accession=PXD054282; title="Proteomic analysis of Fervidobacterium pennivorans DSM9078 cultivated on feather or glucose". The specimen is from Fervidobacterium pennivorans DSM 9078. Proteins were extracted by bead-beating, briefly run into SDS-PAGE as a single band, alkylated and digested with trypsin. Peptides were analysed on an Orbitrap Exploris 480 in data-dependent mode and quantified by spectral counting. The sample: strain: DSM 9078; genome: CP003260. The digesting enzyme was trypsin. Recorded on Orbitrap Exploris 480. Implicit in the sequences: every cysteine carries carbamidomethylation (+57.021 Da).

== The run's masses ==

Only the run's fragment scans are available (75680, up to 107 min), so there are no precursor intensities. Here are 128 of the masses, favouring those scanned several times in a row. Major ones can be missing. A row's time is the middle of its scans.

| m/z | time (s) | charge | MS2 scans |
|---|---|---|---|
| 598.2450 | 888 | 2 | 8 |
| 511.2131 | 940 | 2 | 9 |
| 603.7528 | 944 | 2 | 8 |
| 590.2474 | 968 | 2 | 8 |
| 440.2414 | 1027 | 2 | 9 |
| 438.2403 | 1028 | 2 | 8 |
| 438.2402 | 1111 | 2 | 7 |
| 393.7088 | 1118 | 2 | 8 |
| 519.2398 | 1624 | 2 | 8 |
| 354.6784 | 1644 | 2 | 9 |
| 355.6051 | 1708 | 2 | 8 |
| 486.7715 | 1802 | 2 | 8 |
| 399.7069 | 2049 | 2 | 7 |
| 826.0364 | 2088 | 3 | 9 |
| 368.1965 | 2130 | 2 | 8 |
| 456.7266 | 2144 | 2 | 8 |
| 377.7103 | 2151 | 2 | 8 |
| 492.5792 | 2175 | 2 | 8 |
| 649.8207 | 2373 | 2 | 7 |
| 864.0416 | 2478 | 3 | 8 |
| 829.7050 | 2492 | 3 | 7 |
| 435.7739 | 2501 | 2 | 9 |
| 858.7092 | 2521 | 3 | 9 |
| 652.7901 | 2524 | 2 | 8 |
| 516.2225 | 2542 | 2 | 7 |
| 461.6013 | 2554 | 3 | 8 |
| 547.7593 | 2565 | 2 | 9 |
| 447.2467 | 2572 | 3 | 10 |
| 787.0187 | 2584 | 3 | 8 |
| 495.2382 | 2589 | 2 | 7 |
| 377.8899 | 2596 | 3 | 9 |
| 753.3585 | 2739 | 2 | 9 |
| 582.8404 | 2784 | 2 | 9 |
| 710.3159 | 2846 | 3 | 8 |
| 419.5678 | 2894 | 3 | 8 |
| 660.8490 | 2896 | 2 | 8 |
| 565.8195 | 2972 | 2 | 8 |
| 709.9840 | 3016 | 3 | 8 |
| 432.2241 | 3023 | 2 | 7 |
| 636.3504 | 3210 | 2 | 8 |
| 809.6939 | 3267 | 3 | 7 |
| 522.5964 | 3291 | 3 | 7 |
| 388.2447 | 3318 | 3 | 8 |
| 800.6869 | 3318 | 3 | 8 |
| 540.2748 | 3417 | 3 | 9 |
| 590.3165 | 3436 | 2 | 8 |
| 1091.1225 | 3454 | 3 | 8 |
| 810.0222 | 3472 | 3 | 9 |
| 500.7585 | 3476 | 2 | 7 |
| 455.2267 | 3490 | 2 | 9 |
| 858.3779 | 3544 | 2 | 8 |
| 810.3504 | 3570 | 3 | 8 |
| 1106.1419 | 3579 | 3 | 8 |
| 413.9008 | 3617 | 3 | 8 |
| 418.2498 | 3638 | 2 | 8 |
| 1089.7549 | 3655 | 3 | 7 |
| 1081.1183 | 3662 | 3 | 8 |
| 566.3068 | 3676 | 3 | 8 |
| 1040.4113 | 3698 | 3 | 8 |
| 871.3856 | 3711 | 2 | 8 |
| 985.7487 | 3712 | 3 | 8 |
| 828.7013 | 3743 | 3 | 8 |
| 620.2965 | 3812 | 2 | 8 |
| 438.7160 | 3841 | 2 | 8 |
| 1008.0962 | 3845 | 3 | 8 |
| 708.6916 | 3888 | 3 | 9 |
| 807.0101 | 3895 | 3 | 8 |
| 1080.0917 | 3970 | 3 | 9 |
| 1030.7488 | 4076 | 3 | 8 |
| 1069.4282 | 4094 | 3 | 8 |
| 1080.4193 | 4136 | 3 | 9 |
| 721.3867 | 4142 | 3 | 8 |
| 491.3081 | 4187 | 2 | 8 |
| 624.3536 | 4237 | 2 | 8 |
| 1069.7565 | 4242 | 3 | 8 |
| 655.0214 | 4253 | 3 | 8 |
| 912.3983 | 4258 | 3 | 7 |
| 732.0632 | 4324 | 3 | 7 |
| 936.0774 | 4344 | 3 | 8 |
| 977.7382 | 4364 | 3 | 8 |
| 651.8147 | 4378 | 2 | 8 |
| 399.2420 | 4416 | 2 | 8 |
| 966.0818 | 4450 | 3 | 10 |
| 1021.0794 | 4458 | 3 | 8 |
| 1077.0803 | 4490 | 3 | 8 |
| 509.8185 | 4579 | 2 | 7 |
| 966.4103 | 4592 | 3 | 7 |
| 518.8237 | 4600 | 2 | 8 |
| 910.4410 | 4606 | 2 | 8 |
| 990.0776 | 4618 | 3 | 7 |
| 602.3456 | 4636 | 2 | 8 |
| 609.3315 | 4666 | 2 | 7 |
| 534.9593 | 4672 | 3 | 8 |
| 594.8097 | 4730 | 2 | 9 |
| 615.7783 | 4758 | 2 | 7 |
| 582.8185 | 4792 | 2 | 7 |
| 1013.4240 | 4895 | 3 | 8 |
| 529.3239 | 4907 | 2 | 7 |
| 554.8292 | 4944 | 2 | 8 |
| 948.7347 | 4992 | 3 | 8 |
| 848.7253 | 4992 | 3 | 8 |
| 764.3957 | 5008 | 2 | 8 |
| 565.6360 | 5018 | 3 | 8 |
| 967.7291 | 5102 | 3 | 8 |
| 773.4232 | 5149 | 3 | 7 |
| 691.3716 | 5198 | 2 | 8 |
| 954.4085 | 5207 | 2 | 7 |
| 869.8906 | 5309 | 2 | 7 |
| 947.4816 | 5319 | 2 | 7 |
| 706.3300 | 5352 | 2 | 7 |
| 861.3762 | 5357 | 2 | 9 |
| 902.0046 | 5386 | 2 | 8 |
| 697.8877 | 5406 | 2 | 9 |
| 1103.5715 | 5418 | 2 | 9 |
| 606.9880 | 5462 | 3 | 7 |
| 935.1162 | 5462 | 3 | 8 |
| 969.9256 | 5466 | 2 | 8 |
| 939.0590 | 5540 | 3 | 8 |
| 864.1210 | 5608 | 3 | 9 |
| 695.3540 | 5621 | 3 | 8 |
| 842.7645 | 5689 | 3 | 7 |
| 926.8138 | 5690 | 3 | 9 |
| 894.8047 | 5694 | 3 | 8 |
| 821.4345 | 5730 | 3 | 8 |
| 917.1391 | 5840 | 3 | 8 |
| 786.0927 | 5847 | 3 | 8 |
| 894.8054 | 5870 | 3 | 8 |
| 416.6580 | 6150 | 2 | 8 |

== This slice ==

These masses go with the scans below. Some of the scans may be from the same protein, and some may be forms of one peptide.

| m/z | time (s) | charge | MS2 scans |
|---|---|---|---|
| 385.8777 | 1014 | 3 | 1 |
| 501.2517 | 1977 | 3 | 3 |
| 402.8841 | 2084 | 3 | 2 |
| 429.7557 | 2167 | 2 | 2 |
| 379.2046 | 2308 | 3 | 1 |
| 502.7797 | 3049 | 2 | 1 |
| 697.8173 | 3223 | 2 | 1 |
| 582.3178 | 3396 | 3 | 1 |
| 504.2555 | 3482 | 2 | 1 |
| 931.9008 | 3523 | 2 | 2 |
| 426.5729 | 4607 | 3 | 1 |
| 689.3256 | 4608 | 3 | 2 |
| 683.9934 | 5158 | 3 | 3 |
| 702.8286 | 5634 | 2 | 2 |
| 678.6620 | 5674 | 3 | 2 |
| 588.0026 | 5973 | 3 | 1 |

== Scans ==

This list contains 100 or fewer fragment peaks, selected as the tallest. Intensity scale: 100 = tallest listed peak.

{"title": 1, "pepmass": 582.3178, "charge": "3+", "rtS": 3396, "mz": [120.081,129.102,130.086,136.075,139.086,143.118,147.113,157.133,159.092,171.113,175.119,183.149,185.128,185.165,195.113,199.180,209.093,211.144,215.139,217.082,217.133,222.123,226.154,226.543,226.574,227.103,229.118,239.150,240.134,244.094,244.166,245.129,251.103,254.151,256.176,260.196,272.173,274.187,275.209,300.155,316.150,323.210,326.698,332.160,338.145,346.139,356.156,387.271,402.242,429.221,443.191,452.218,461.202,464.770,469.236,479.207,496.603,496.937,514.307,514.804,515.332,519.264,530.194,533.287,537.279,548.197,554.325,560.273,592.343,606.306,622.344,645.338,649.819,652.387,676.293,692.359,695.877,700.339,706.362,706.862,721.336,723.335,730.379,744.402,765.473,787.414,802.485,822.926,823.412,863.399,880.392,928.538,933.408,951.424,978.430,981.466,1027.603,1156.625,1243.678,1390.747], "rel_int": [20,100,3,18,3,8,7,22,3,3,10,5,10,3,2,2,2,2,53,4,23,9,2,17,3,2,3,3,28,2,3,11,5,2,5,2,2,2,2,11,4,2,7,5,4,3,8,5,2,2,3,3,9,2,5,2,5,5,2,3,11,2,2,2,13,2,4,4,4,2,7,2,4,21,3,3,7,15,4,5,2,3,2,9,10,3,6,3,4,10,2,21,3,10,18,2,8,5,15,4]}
Assigned peaks:
175.119 y_1 +R
274.187 y_2 +V
387.271 y_3 +L
515.332 y_4 +Q
652.387 y_5 +H
326.698 y_5^2
765.473 y_6 +I
928.538 y_7 +Y
464.770 y_7^2
1027.603 y_8 +V
514.307 y_8^2
1243.678 y_10 +SE
622.344 y_10^2
1390.747 y_11 +F
695.877 y_11^2
744.402 y_12^2 +P
496.603 y_12^3
256.176 y_2-18
240.134 b_2-18
316.150 internal-SEV
332.160 internal-PFS
461.202 internal-PFSE
560.273 internal-PFSEV
723.335 internal-PFSEVY
120.081 imm F
136.075 imm Y
496.937 y_12^3 M+1
Hits: {"EKPFSEVYIHQLVR": "near certain, 99%"}
From: Valine--tRNA ligase (valS, H9UBI1)

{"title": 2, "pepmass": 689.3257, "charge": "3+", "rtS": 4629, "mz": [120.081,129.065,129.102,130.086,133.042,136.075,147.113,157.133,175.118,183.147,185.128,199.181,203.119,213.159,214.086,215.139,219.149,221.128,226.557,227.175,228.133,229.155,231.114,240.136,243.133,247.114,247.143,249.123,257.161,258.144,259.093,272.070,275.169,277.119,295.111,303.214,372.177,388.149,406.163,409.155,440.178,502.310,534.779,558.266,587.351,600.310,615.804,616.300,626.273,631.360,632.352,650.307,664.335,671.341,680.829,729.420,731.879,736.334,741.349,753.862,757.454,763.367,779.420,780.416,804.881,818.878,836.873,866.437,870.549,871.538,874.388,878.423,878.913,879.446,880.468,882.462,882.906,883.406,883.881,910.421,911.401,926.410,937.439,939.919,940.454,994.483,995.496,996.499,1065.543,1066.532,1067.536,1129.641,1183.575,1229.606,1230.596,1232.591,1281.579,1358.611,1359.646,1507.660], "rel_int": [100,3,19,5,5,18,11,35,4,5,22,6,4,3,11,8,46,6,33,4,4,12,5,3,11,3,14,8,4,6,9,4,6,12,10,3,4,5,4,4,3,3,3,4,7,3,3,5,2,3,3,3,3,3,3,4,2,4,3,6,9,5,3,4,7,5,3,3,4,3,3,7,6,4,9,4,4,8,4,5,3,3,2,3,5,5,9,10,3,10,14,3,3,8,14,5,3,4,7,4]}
Assigned peaks:
147.113 y_1 +K
275.169 y_2 +Q
664.335 y_5 +M[+15.9949]EI
534.779 y_8^2 +FEK
1183.575 y_9 +D
763.367 y_12^2 +NLD
836.873 y_13^2 +M[+15.9949]
910.421 y_14^2 +F
247.143 b_2 +FV
883.406 b_7
129.102 y_1-18
130.086 y_1-17
257.161 y_2-18
258.144 y_2-17
1281.579 y_10-17
804.881 y_13-64^2
878.423 y_14-64^2
219.149 a_2
409.155 internal-FM[+15.9949]N
120.081 imm F
Hits: {"FVFM[+15.9949]NLDDFEKM[+15.9949]EIQK": "near certain, 99%"}
From: Valine--tRNA ligase (valS, H9UBI1)

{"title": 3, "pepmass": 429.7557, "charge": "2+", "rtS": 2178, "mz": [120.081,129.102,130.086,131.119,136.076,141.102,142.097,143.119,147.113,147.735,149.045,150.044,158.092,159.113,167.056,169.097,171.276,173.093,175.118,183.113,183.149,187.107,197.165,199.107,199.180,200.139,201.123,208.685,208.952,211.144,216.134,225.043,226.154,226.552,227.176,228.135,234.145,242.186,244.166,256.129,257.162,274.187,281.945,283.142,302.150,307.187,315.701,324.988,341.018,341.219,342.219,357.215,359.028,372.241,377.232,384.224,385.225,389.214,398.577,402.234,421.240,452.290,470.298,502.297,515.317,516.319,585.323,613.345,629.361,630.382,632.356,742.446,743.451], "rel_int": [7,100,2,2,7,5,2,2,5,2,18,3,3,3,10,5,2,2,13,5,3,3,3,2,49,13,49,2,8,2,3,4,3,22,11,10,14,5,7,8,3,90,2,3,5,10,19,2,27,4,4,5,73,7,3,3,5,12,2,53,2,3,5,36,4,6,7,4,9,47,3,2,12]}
Assigned peaks:
175.118 y_1 +R
274.187 y_2 +V
389.214 y_3 +D
502.297 y_4 +L
315.701 y_5^2 +K
372.241 y_6^2 +L
357.215 b_3 +DLK
470.298 b_4 +L
585.323 b_5 +D
158.092 y_1-17
257.162 y_2-17
307.187 y_5-17^2
452.290 b_4-18
201.123 a_2
421.240 precursor-17^2
Hits: {"DLKLDVR": "near certain, 99%"}
From: Valine--tRNA ligase (valS, H9UBI1)
Likely also present: IINIPASK (2+), giving y_1 147.113, b_2 227.176, y_2 234.145, b_3 341.219, y_4 402.234, y_5 515.317, y_6 629.361, y_7 742.446

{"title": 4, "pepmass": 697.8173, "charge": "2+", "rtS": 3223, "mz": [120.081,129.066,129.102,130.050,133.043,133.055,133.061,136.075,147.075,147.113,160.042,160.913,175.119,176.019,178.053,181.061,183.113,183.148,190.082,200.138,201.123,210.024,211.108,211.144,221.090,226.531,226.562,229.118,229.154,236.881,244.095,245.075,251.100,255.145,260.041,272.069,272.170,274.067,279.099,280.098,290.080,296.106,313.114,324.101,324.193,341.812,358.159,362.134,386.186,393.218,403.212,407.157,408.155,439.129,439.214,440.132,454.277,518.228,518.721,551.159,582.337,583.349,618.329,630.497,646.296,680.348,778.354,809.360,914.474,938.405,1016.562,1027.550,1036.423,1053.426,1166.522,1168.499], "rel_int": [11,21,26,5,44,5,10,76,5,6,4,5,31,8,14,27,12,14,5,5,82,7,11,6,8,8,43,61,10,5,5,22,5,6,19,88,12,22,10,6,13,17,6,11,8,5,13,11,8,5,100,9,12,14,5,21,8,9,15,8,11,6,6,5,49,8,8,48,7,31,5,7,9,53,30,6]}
Assigned peaks:
175.119 y_1 +R
403.212 y_3 +PM
646.296 y_6 +GAD
809.360 y_7 +Y
938.405 y_8 +E
1053.426 y_9 +D
1166.522 y_10 +I
229.118 b_2 +EV
386.186 y_3-17
211.108 b_2-18
324.193 b_3-18
439.214 b_4-18
201.123 a_2
129.066 internal-GA
221.090 internal-YG
245.075 internal-DE
358.159 internal-IDE
407.157 internal-YGAD
136.075 imm Y
Hits: {"EVIDEYGADPMR": "near certain, 98%"}
From: Valine--tRNA ligase (valS, H9UBI1)

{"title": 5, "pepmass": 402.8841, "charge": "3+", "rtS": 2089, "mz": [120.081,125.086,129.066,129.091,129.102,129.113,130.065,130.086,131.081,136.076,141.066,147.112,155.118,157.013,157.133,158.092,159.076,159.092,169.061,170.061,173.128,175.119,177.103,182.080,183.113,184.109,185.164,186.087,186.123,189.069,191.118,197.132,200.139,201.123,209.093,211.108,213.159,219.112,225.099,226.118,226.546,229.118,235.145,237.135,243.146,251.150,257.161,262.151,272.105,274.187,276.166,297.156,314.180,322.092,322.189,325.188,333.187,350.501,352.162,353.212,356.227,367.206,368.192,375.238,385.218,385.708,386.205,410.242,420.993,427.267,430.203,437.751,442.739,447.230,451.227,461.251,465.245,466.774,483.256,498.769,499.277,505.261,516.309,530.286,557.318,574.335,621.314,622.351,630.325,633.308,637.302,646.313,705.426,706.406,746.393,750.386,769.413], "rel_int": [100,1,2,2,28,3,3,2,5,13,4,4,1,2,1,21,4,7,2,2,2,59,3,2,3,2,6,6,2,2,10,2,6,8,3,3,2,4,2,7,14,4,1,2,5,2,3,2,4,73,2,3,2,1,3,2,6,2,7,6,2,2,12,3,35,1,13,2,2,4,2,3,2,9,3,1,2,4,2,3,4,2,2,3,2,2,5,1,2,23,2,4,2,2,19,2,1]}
Assigned peaks:
175.119 y_1 +R
262.151 y_2 +S
333.187 y_3 +A
447.230 y_4 +N
633.308 y_5 +W
746.393 y_6 +I
437.751 y_7^2 +K
530.286 y_9^2 +AN
219.112 b_2 +FA
461.251 b_4 +NK
574.335 b_5 +I
158.092 y_1-17
430.203 y_4-17
191.118 a_2
131.081 internal-AS-28
141.066 internal-AS-18
159.076 internal-AS
186.087 internal-AN
243.146 internal-NK
314.180 internal-ANK
356.227 internal-NKI
427.267 internal-ANKI
120.081 imm F
129.113 imm R
159.092 imm W
Hits: {"FANKIWNASR": "near certain, 99%"}
From: Valine--tRNA ligase (valS, H9UBI1)

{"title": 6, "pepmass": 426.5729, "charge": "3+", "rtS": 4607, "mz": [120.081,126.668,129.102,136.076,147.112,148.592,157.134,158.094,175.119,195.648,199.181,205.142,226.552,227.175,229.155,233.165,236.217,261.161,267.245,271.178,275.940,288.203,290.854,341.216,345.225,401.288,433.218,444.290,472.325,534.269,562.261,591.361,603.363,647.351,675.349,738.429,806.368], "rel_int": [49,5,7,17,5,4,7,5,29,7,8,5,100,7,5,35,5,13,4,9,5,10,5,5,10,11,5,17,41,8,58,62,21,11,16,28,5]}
Assigned peaks:
175.119 y_1 +R
288.203 y_2 +I
401.288 y_3 +L
472.325 y_4 +A
603.363 y_5 +M
433.218 b_3 +RFE
562.261 b_4 +E
675.349 b_5 +I
158.094 y_1-17
271.178 y_2-17
534.269 a_4
647.351 a_5
120.081 imm F
Hits: {"RFEEIMALIR": "near certain, 99%"}
From: Valine--tRNA ligase (valS, H9UBI1)
Likely also present: IFFVGLR (2+), giving b_2 261.161, y_3 345.225, y_4 444.290, y_5 591.361, y_6 738.429

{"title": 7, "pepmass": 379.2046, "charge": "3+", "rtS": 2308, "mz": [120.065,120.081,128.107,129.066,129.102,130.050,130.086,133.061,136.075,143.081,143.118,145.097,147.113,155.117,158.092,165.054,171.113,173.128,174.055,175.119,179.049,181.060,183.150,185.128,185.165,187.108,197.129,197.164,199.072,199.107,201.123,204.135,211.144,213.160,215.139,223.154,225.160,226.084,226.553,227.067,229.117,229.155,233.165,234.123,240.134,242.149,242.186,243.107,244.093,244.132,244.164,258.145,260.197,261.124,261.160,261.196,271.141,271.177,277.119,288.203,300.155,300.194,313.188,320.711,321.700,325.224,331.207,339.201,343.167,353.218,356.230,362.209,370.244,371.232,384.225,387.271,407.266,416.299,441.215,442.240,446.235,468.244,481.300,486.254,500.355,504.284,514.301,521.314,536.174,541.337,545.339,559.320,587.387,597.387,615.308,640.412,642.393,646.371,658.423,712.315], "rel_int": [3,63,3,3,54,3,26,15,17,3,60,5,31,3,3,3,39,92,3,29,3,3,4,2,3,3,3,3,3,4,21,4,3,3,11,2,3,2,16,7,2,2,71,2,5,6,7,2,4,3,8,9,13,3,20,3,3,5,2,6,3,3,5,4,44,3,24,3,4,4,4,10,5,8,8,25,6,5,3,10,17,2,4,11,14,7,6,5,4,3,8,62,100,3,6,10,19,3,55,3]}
Assigned peaks:
147.113 y_1 +K
260.197 y_2 +L
407.266 y_3 +F
204.135 y_3^2
521.314 y_4 +N
261.160 y_4^2
242.186 b_2 +KL
371.232 b_3 +E
486.254 b_4 +D
615.308 b_5 +E
129.102 y_1-18
130.086 y_1-17
504.284 y_4-17
225.160 b_2-17
353.218 b_3-18
468.244 b_4-18
712.315 b_6-17
120.081 imm F
Hits: {"KLEDENFLK": "near certain, 99%"}
From: Valine--tRNA ligase (valS, H9UBI1)
Likely also present: VASIVLR (2+), giving b_2 171.113, y_1 175.119, b_3 258.145, y_2 288.203, y_3 387.271, y_4 500.355, y_5 587.387, y_6 658.423

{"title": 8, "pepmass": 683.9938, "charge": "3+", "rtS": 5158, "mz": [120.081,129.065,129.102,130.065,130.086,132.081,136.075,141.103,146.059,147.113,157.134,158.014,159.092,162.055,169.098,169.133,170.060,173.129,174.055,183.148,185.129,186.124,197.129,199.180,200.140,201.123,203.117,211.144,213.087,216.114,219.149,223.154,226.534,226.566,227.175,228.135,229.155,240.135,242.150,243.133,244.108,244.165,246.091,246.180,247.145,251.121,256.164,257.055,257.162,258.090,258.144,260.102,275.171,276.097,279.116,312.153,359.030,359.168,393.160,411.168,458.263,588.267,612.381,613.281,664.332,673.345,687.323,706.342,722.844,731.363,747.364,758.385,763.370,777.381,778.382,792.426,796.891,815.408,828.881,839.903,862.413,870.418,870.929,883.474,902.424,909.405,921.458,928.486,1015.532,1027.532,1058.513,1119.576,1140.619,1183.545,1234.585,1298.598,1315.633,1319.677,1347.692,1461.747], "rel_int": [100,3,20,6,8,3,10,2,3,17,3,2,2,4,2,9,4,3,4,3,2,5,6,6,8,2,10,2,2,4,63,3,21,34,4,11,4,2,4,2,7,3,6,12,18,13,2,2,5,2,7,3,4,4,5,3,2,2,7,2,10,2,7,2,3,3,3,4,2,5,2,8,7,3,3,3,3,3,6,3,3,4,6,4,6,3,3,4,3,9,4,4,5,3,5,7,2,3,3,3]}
Against scan 2, this peptide measures about 16.00 Da lighter. The peaks in common include that scan's b_2, y_1, y_2, y_5 and y_12^2. Moved by the same mass, divided by the ion's charge: scan 2's y_13^2 to 828.881, y_14^2 to 902.424.
Assigned peaks:
147.113 y_1 +K
275.171 y_2 +Q
664.332 y_5 +M[+15.9949]EI
792.426 y_6 +K
921.458 y_7 +E
1183.545 y_9 +DF
1298.598 y_10 +D
706.342 y_11^2 +L
763.370 y_12^2 +N
828.881 y_13^2 +M
902.424 y_14^2 +F
247.145 b_2 +FV
129.102 y_1-18
130.086 y_1-17
257.162 y_2-18
258.144 y_2-17
731.363 y_12-64^2
870.418 y_14-64^2
219.149 a_2
393.160 internal-FMN
120.081 imm F
Hits: {"FVFMNLDDFEKM[+15.9949]EIQK": "near certain, 99%"}
From: Valine--tRNA ligase (valS, H9UBI1)

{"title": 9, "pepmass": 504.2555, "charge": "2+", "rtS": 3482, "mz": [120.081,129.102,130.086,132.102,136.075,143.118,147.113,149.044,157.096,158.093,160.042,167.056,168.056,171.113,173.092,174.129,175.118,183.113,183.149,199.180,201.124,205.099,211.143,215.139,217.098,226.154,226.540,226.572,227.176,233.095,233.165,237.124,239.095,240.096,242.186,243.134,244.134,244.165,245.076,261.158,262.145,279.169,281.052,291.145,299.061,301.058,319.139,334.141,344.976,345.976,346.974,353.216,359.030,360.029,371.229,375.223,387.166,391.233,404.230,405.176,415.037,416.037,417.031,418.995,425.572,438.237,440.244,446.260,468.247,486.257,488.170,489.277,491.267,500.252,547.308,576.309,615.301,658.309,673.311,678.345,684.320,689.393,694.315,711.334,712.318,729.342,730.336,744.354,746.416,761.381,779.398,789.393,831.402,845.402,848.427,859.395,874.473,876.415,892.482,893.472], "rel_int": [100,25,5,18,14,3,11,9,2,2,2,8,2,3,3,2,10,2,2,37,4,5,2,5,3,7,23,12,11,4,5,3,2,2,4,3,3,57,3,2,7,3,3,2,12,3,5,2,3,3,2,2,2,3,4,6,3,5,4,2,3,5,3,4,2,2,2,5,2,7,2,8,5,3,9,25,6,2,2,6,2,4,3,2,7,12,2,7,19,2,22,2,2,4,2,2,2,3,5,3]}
Against scan 7, this peptide measures about 128.10 Da lighter. The peaks in common include scan 7's b_2, b_3, b_4 and b_5. Moved by the same mass: that scan's y_2 to 132.102 (y_1 here), y_3 to 279.169 (y_2 here).
Assigned peaks:
132.102 y_1 +L
279.169 y_2 +F
242.186 b_2 +KL
371.229 b_3 +E
486.257 b_4 +D
615.301 b_5 +E
729.342 b_6 +N
876.415 b_7 +F
261.158 y_2-18
353.216 b_3-18
468.247 b_4-18
711.334 b_6-18
712.318 b_6-17
859.395 b_7-17
120.081 imm F
Hits: {"KLEDENFL": "likely, 80%", "none of these": "long shot, 20%"}
From: Valine--tRNA ligase (valS, H9UBI1), if the peptide is right

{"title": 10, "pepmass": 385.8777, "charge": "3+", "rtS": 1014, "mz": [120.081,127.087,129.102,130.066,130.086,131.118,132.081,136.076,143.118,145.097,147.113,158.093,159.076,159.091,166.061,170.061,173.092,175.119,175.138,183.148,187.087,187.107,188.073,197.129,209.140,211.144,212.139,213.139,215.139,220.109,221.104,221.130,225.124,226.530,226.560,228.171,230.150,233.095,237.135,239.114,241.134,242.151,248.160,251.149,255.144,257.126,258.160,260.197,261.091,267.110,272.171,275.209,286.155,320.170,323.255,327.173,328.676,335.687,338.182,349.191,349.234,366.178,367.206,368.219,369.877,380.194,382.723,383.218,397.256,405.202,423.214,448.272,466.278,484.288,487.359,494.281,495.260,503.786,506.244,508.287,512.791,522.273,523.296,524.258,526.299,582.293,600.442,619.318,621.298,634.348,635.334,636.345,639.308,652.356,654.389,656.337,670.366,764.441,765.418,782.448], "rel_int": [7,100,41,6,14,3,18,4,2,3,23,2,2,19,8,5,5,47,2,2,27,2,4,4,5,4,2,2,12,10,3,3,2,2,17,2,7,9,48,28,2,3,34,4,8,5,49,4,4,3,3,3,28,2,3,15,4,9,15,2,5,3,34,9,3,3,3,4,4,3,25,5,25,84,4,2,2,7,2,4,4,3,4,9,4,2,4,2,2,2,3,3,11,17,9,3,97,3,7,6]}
Assigned peaks:
147.113 y_1 +K
260.197 y_2 +L
397.256 y_3 +H
526.299 y_4 +E
654.389 y_5 +K
782.448 y_6 +Q
448.272 y_7^2 +I
512.791 y_8^2 +E
261.091 b_2 +ME
129.102 y_1-18
130.086 y_1-17
508.287 y_4-18
764.441 y_6-18
765.418 y_6-17
382.723 y_6-18^2
383.218 y_6-17^2
503.786 y_8-18^2
233.095 a_2
Hits: {"MEIQKEHLK": "very likely, 90%"}
From: Valine--tRNA ligase (valS, H9UBI1)

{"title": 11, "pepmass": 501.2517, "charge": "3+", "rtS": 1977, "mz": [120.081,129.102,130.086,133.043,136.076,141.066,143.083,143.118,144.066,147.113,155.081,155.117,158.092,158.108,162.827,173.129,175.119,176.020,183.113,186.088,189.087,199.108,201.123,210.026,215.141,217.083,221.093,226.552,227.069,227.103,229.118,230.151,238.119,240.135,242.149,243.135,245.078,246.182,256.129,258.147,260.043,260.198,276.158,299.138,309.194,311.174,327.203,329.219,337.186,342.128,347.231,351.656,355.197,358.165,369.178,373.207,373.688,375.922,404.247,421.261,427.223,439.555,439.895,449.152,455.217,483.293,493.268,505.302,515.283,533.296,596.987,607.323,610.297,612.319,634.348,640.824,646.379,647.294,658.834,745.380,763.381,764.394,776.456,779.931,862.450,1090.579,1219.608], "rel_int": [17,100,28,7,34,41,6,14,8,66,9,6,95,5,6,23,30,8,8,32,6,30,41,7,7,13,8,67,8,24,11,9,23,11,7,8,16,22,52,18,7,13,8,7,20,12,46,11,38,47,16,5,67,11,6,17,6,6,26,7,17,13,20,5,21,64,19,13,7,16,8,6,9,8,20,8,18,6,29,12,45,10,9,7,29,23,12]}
Assigned peaks:
147.113 y_1 +K
276.158 y_2 +E
404.247 y_3 +K
505.302 y_4 +T
634.348 y_5 +E
763.381 y_6 +E
862.450 y_7 +V
1090.579 y_9 +DI
1219.608 y_10 +E
610.297 y_10^2
658.834 y_11^2 +P
439.555 y_11^3
186.088 b_2 +NA
129.102 y_1-18
130.086 y_1-17
258.147 y_2-18
745.380 y_6-18
373.688 y_6-17^2
158.092 a_2
342.128 internal-PED
455.217 internal-PEDI
Hits: {"NAPEDIVEETKEK": "near certain, 99%"}
From: Valine--tRNA ligase (valS, H9UBI1)

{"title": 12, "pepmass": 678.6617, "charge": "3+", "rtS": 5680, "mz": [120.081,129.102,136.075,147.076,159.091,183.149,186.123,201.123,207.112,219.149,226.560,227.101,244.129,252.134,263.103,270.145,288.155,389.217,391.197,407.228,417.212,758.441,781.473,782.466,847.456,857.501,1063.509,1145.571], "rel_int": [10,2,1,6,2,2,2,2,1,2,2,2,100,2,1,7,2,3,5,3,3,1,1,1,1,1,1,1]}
Assigned peaks:
129.102 y_1-18
219.149 a_2
120.081 imm F
Hits: {"FVFMNLDDFEKMEIQK": "toss-up, 60%", "none of these": "toss-up, 40%"}
From: Valine--tRNA ligase (valS, H9UBI1), if the peptide is right

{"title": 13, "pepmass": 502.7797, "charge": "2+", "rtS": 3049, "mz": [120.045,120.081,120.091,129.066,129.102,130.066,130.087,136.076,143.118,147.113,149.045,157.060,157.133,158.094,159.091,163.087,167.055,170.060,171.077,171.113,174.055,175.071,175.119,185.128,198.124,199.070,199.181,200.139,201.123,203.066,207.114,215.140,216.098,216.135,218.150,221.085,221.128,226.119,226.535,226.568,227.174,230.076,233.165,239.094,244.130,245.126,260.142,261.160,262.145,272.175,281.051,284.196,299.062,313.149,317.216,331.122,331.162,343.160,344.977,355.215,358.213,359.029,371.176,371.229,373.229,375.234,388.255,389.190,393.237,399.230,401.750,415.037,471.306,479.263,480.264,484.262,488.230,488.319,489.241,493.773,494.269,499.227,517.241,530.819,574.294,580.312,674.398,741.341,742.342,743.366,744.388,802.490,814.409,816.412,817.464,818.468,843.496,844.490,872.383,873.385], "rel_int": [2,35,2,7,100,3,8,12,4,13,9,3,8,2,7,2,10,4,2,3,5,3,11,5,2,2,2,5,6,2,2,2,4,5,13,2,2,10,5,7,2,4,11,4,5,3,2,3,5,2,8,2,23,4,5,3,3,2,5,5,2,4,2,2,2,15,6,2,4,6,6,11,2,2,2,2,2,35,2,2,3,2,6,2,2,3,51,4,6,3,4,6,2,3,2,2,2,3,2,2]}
Assigned peaks:
175.119 y_1 +R
375.234 y_3 +LS
488.319 y_4 +I
674.398 y_5 +W
802.490 y_6 +K
401.750 y_6^2
203.066 b_2 +SD
331.162 b_3 +K
517.241 b_4 +W
158.094 y_1-17
245.126 y_2-17
393.237 y_6-17^2
313.149 b_3-18
499.227 b_4-18
175.071 a_2
493.773 precursor-18^2
494.269 precursor-17^2
159.091 imm W
Hits: {"SDKWILSR": "near certain, 98%"}
From: Valine--tRNA ligase (valS, H9UBI1)

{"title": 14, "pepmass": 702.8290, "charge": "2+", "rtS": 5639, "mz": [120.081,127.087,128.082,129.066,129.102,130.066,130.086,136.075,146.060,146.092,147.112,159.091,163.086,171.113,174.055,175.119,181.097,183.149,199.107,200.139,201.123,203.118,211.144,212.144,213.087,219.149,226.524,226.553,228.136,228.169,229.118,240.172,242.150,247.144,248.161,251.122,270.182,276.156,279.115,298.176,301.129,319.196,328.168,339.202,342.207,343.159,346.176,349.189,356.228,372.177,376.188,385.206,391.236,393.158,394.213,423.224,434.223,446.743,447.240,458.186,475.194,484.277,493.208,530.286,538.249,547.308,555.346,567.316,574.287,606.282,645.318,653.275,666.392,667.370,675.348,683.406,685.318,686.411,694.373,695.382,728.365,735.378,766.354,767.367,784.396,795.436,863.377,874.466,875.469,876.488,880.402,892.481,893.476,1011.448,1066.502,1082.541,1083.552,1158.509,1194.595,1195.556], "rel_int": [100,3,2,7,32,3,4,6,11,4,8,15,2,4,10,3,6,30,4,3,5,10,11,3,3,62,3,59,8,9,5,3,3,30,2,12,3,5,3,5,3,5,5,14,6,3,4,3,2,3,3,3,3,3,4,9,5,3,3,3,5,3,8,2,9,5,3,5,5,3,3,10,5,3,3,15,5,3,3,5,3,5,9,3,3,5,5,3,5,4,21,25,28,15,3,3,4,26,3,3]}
Compared with scan 8, the neutral mass is about 645.32 Da lighter. Shared peaks include scan 8's b_2 and y_1. Shifted by that mass: scan 8's y_10 to 653.275 (y_5 here).
Assigned peaks:
147.112 y_1 +K
276.156 y_2 +E
423.224 y_3 +F
538.249 y_4 +D
653.275 y_5 +D
766.354 y_6 +L
880.402 y_7 +N
1011.448 y_8 +M
1158.509 y_9 +F
247.144 b_2 +FV
394.213 b_3 +F
129.102 y_1-18
130.086 y_1-17
863.377 y_7-17
219.149 a_2
343.159 internal-NLD
393.158 internal-FMN
458.186 internal-NLDD
120.081 imm F
Hits: {"FVFMNLDDFEK": "near certain, 99%"}
From: Valine--tRNA ligase (valS, H9UBI1)

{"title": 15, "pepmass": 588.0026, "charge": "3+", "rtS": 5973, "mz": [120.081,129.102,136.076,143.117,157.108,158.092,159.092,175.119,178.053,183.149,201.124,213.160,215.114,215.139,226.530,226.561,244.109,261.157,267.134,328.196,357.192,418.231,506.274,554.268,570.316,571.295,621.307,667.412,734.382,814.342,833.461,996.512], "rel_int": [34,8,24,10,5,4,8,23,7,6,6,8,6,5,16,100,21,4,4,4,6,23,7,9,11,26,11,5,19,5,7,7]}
Assigned peaks:
175.119 y_1 +R
506.274 y_4 +MSL
621.307 y_5 +D
734.382 y_6 +L
833.461 y_7 +V
996.512 y_8 +Y
213.160 b_2 +IV
667.412 b_6
157.108 y_1-18
158.092 y_1-17
136.076 imm Y
Hits: {"IVQNVLVYVLDMSLR": "near certain, 99%"}
From: Valine--tRNA ligase (valS, H9UBI1)

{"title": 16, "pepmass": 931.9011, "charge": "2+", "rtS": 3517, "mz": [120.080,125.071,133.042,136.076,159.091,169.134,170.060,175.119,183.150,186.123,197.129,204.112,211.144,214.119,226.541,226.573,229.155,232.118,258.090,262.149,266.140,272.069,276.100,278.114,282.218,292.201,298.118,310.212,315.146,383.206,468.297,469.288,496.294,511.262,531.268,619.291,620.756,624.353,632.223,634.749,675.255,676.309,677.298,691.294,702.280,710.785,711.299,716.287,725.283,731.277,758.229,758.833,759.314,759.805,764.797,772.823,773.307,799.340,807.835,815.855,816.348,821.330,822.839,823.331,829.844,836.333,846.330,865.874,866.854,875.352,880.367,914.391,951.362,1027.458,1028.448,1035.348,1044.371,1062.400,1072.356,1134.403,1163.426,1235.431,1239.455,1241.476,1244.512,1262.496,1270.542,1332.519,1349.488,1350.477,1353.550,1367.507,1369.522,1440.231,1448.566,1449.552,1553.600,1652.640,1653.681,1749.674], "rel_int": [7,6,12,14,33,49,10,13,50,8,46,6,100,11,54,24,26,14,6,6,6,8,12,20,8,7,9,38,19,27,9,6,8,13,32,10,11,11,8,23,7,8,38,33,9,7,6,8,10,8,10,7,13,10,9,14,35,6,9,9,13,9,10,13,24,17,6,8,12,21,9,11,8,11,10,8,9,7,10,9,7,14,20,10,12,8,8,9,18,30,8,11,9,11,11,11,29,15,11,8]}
Assigned peaks:
619.291 y_5
676.309 y_6 +G
836.333 y_7 +C
951.362 y_8 +D
1239.455 y_10 +CQ
1367.507 y_11 +Q
1553.600 y_12 +W
1652.640 y_13 +V
875.352 y_14^2 +P
211.144 b_2 +IP
310.212 b_3 +V
496.294 b_4 +W
624.353 b_5 +Q
1027.458 b_8 +CQD
1244.512 b_10 +CG
691.294 b_11^2 +H
772.823 b_12^2 +Y
829.844 b_13^2 +N
1062.400 y_9-17
1349.488 y_11-18
1350.477 y_11-17
675.255 y_11-18^2
866.854 y_14-17^2
292.201 b_3-18
821.330 b_13-17^2
183.150 a_2
282.218 a_3
468.297 a_4
383.206 internal-PVW
511.262 internal-PVWQ
133.042 imm C(cam)
136.076 imm Y
159.091 imm W
Hits: {"IPVWQCQDCGHYNVS": "near certain, 99%"}
From: Valine--tRNA ligase (valS, H9UBI1)

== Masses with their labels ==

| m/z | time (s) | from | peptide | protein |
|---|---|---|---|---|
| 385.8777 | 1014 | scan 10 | MEIQKEHLK | valS |
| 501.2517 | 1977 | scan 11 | NAPEDIVEETKEK | valS |
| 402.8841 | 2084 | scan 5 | FANKIWNASR | valS |
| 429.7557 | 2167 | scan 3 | DLKLDVR | valS |
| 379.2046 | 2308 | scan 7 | KLEDENFLK | valS |
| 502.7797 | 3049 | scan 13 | SDKWILSR | valS |
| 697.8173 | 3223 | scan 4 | EVIDEYGADPMR | valS |
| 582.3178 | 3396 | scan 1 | EKPFSEVYIHQLVR | valS |
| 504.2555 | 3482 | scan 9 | KLEDENFL (uncertain) | valS, if the peptide is right |
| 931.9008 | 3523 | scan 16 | IPVWQCQDCGHYNVS | valS |
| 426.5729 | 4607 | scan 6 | RFEEIMALIR | valS |
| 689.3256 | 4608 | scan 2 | FVFM[+15.9949]NLDDFEKM[+15.9949]EIQK | valS |
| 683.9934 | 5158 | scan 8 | FVFMNLDDFEKM[+15.9949]EIQK | valS |
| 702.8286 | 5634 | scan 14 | FVFMNLDDFEK | valS |
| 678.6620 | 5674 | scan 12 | FVFMNLDDFEKMEIQK (uncertain) | valS, if the peptide is right |
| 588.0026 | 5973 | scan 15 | IVQNVLVYVLDMSLR | valS |

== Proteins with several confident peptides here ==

- Scans 1, 2, 3, 4, 5, 6, 7, 8, 10, 11, 13, 14, 15 and 16: 13 peptides of Valine--tRNA ligase (valS, H9UBI1). These scans cover residues 410-424, 502-515, 534-545, 557-563, 571-600, 602-609, 660-674, 718-727 and 824-845 of its 867 residues. Scans 9 and 12 may belong here too.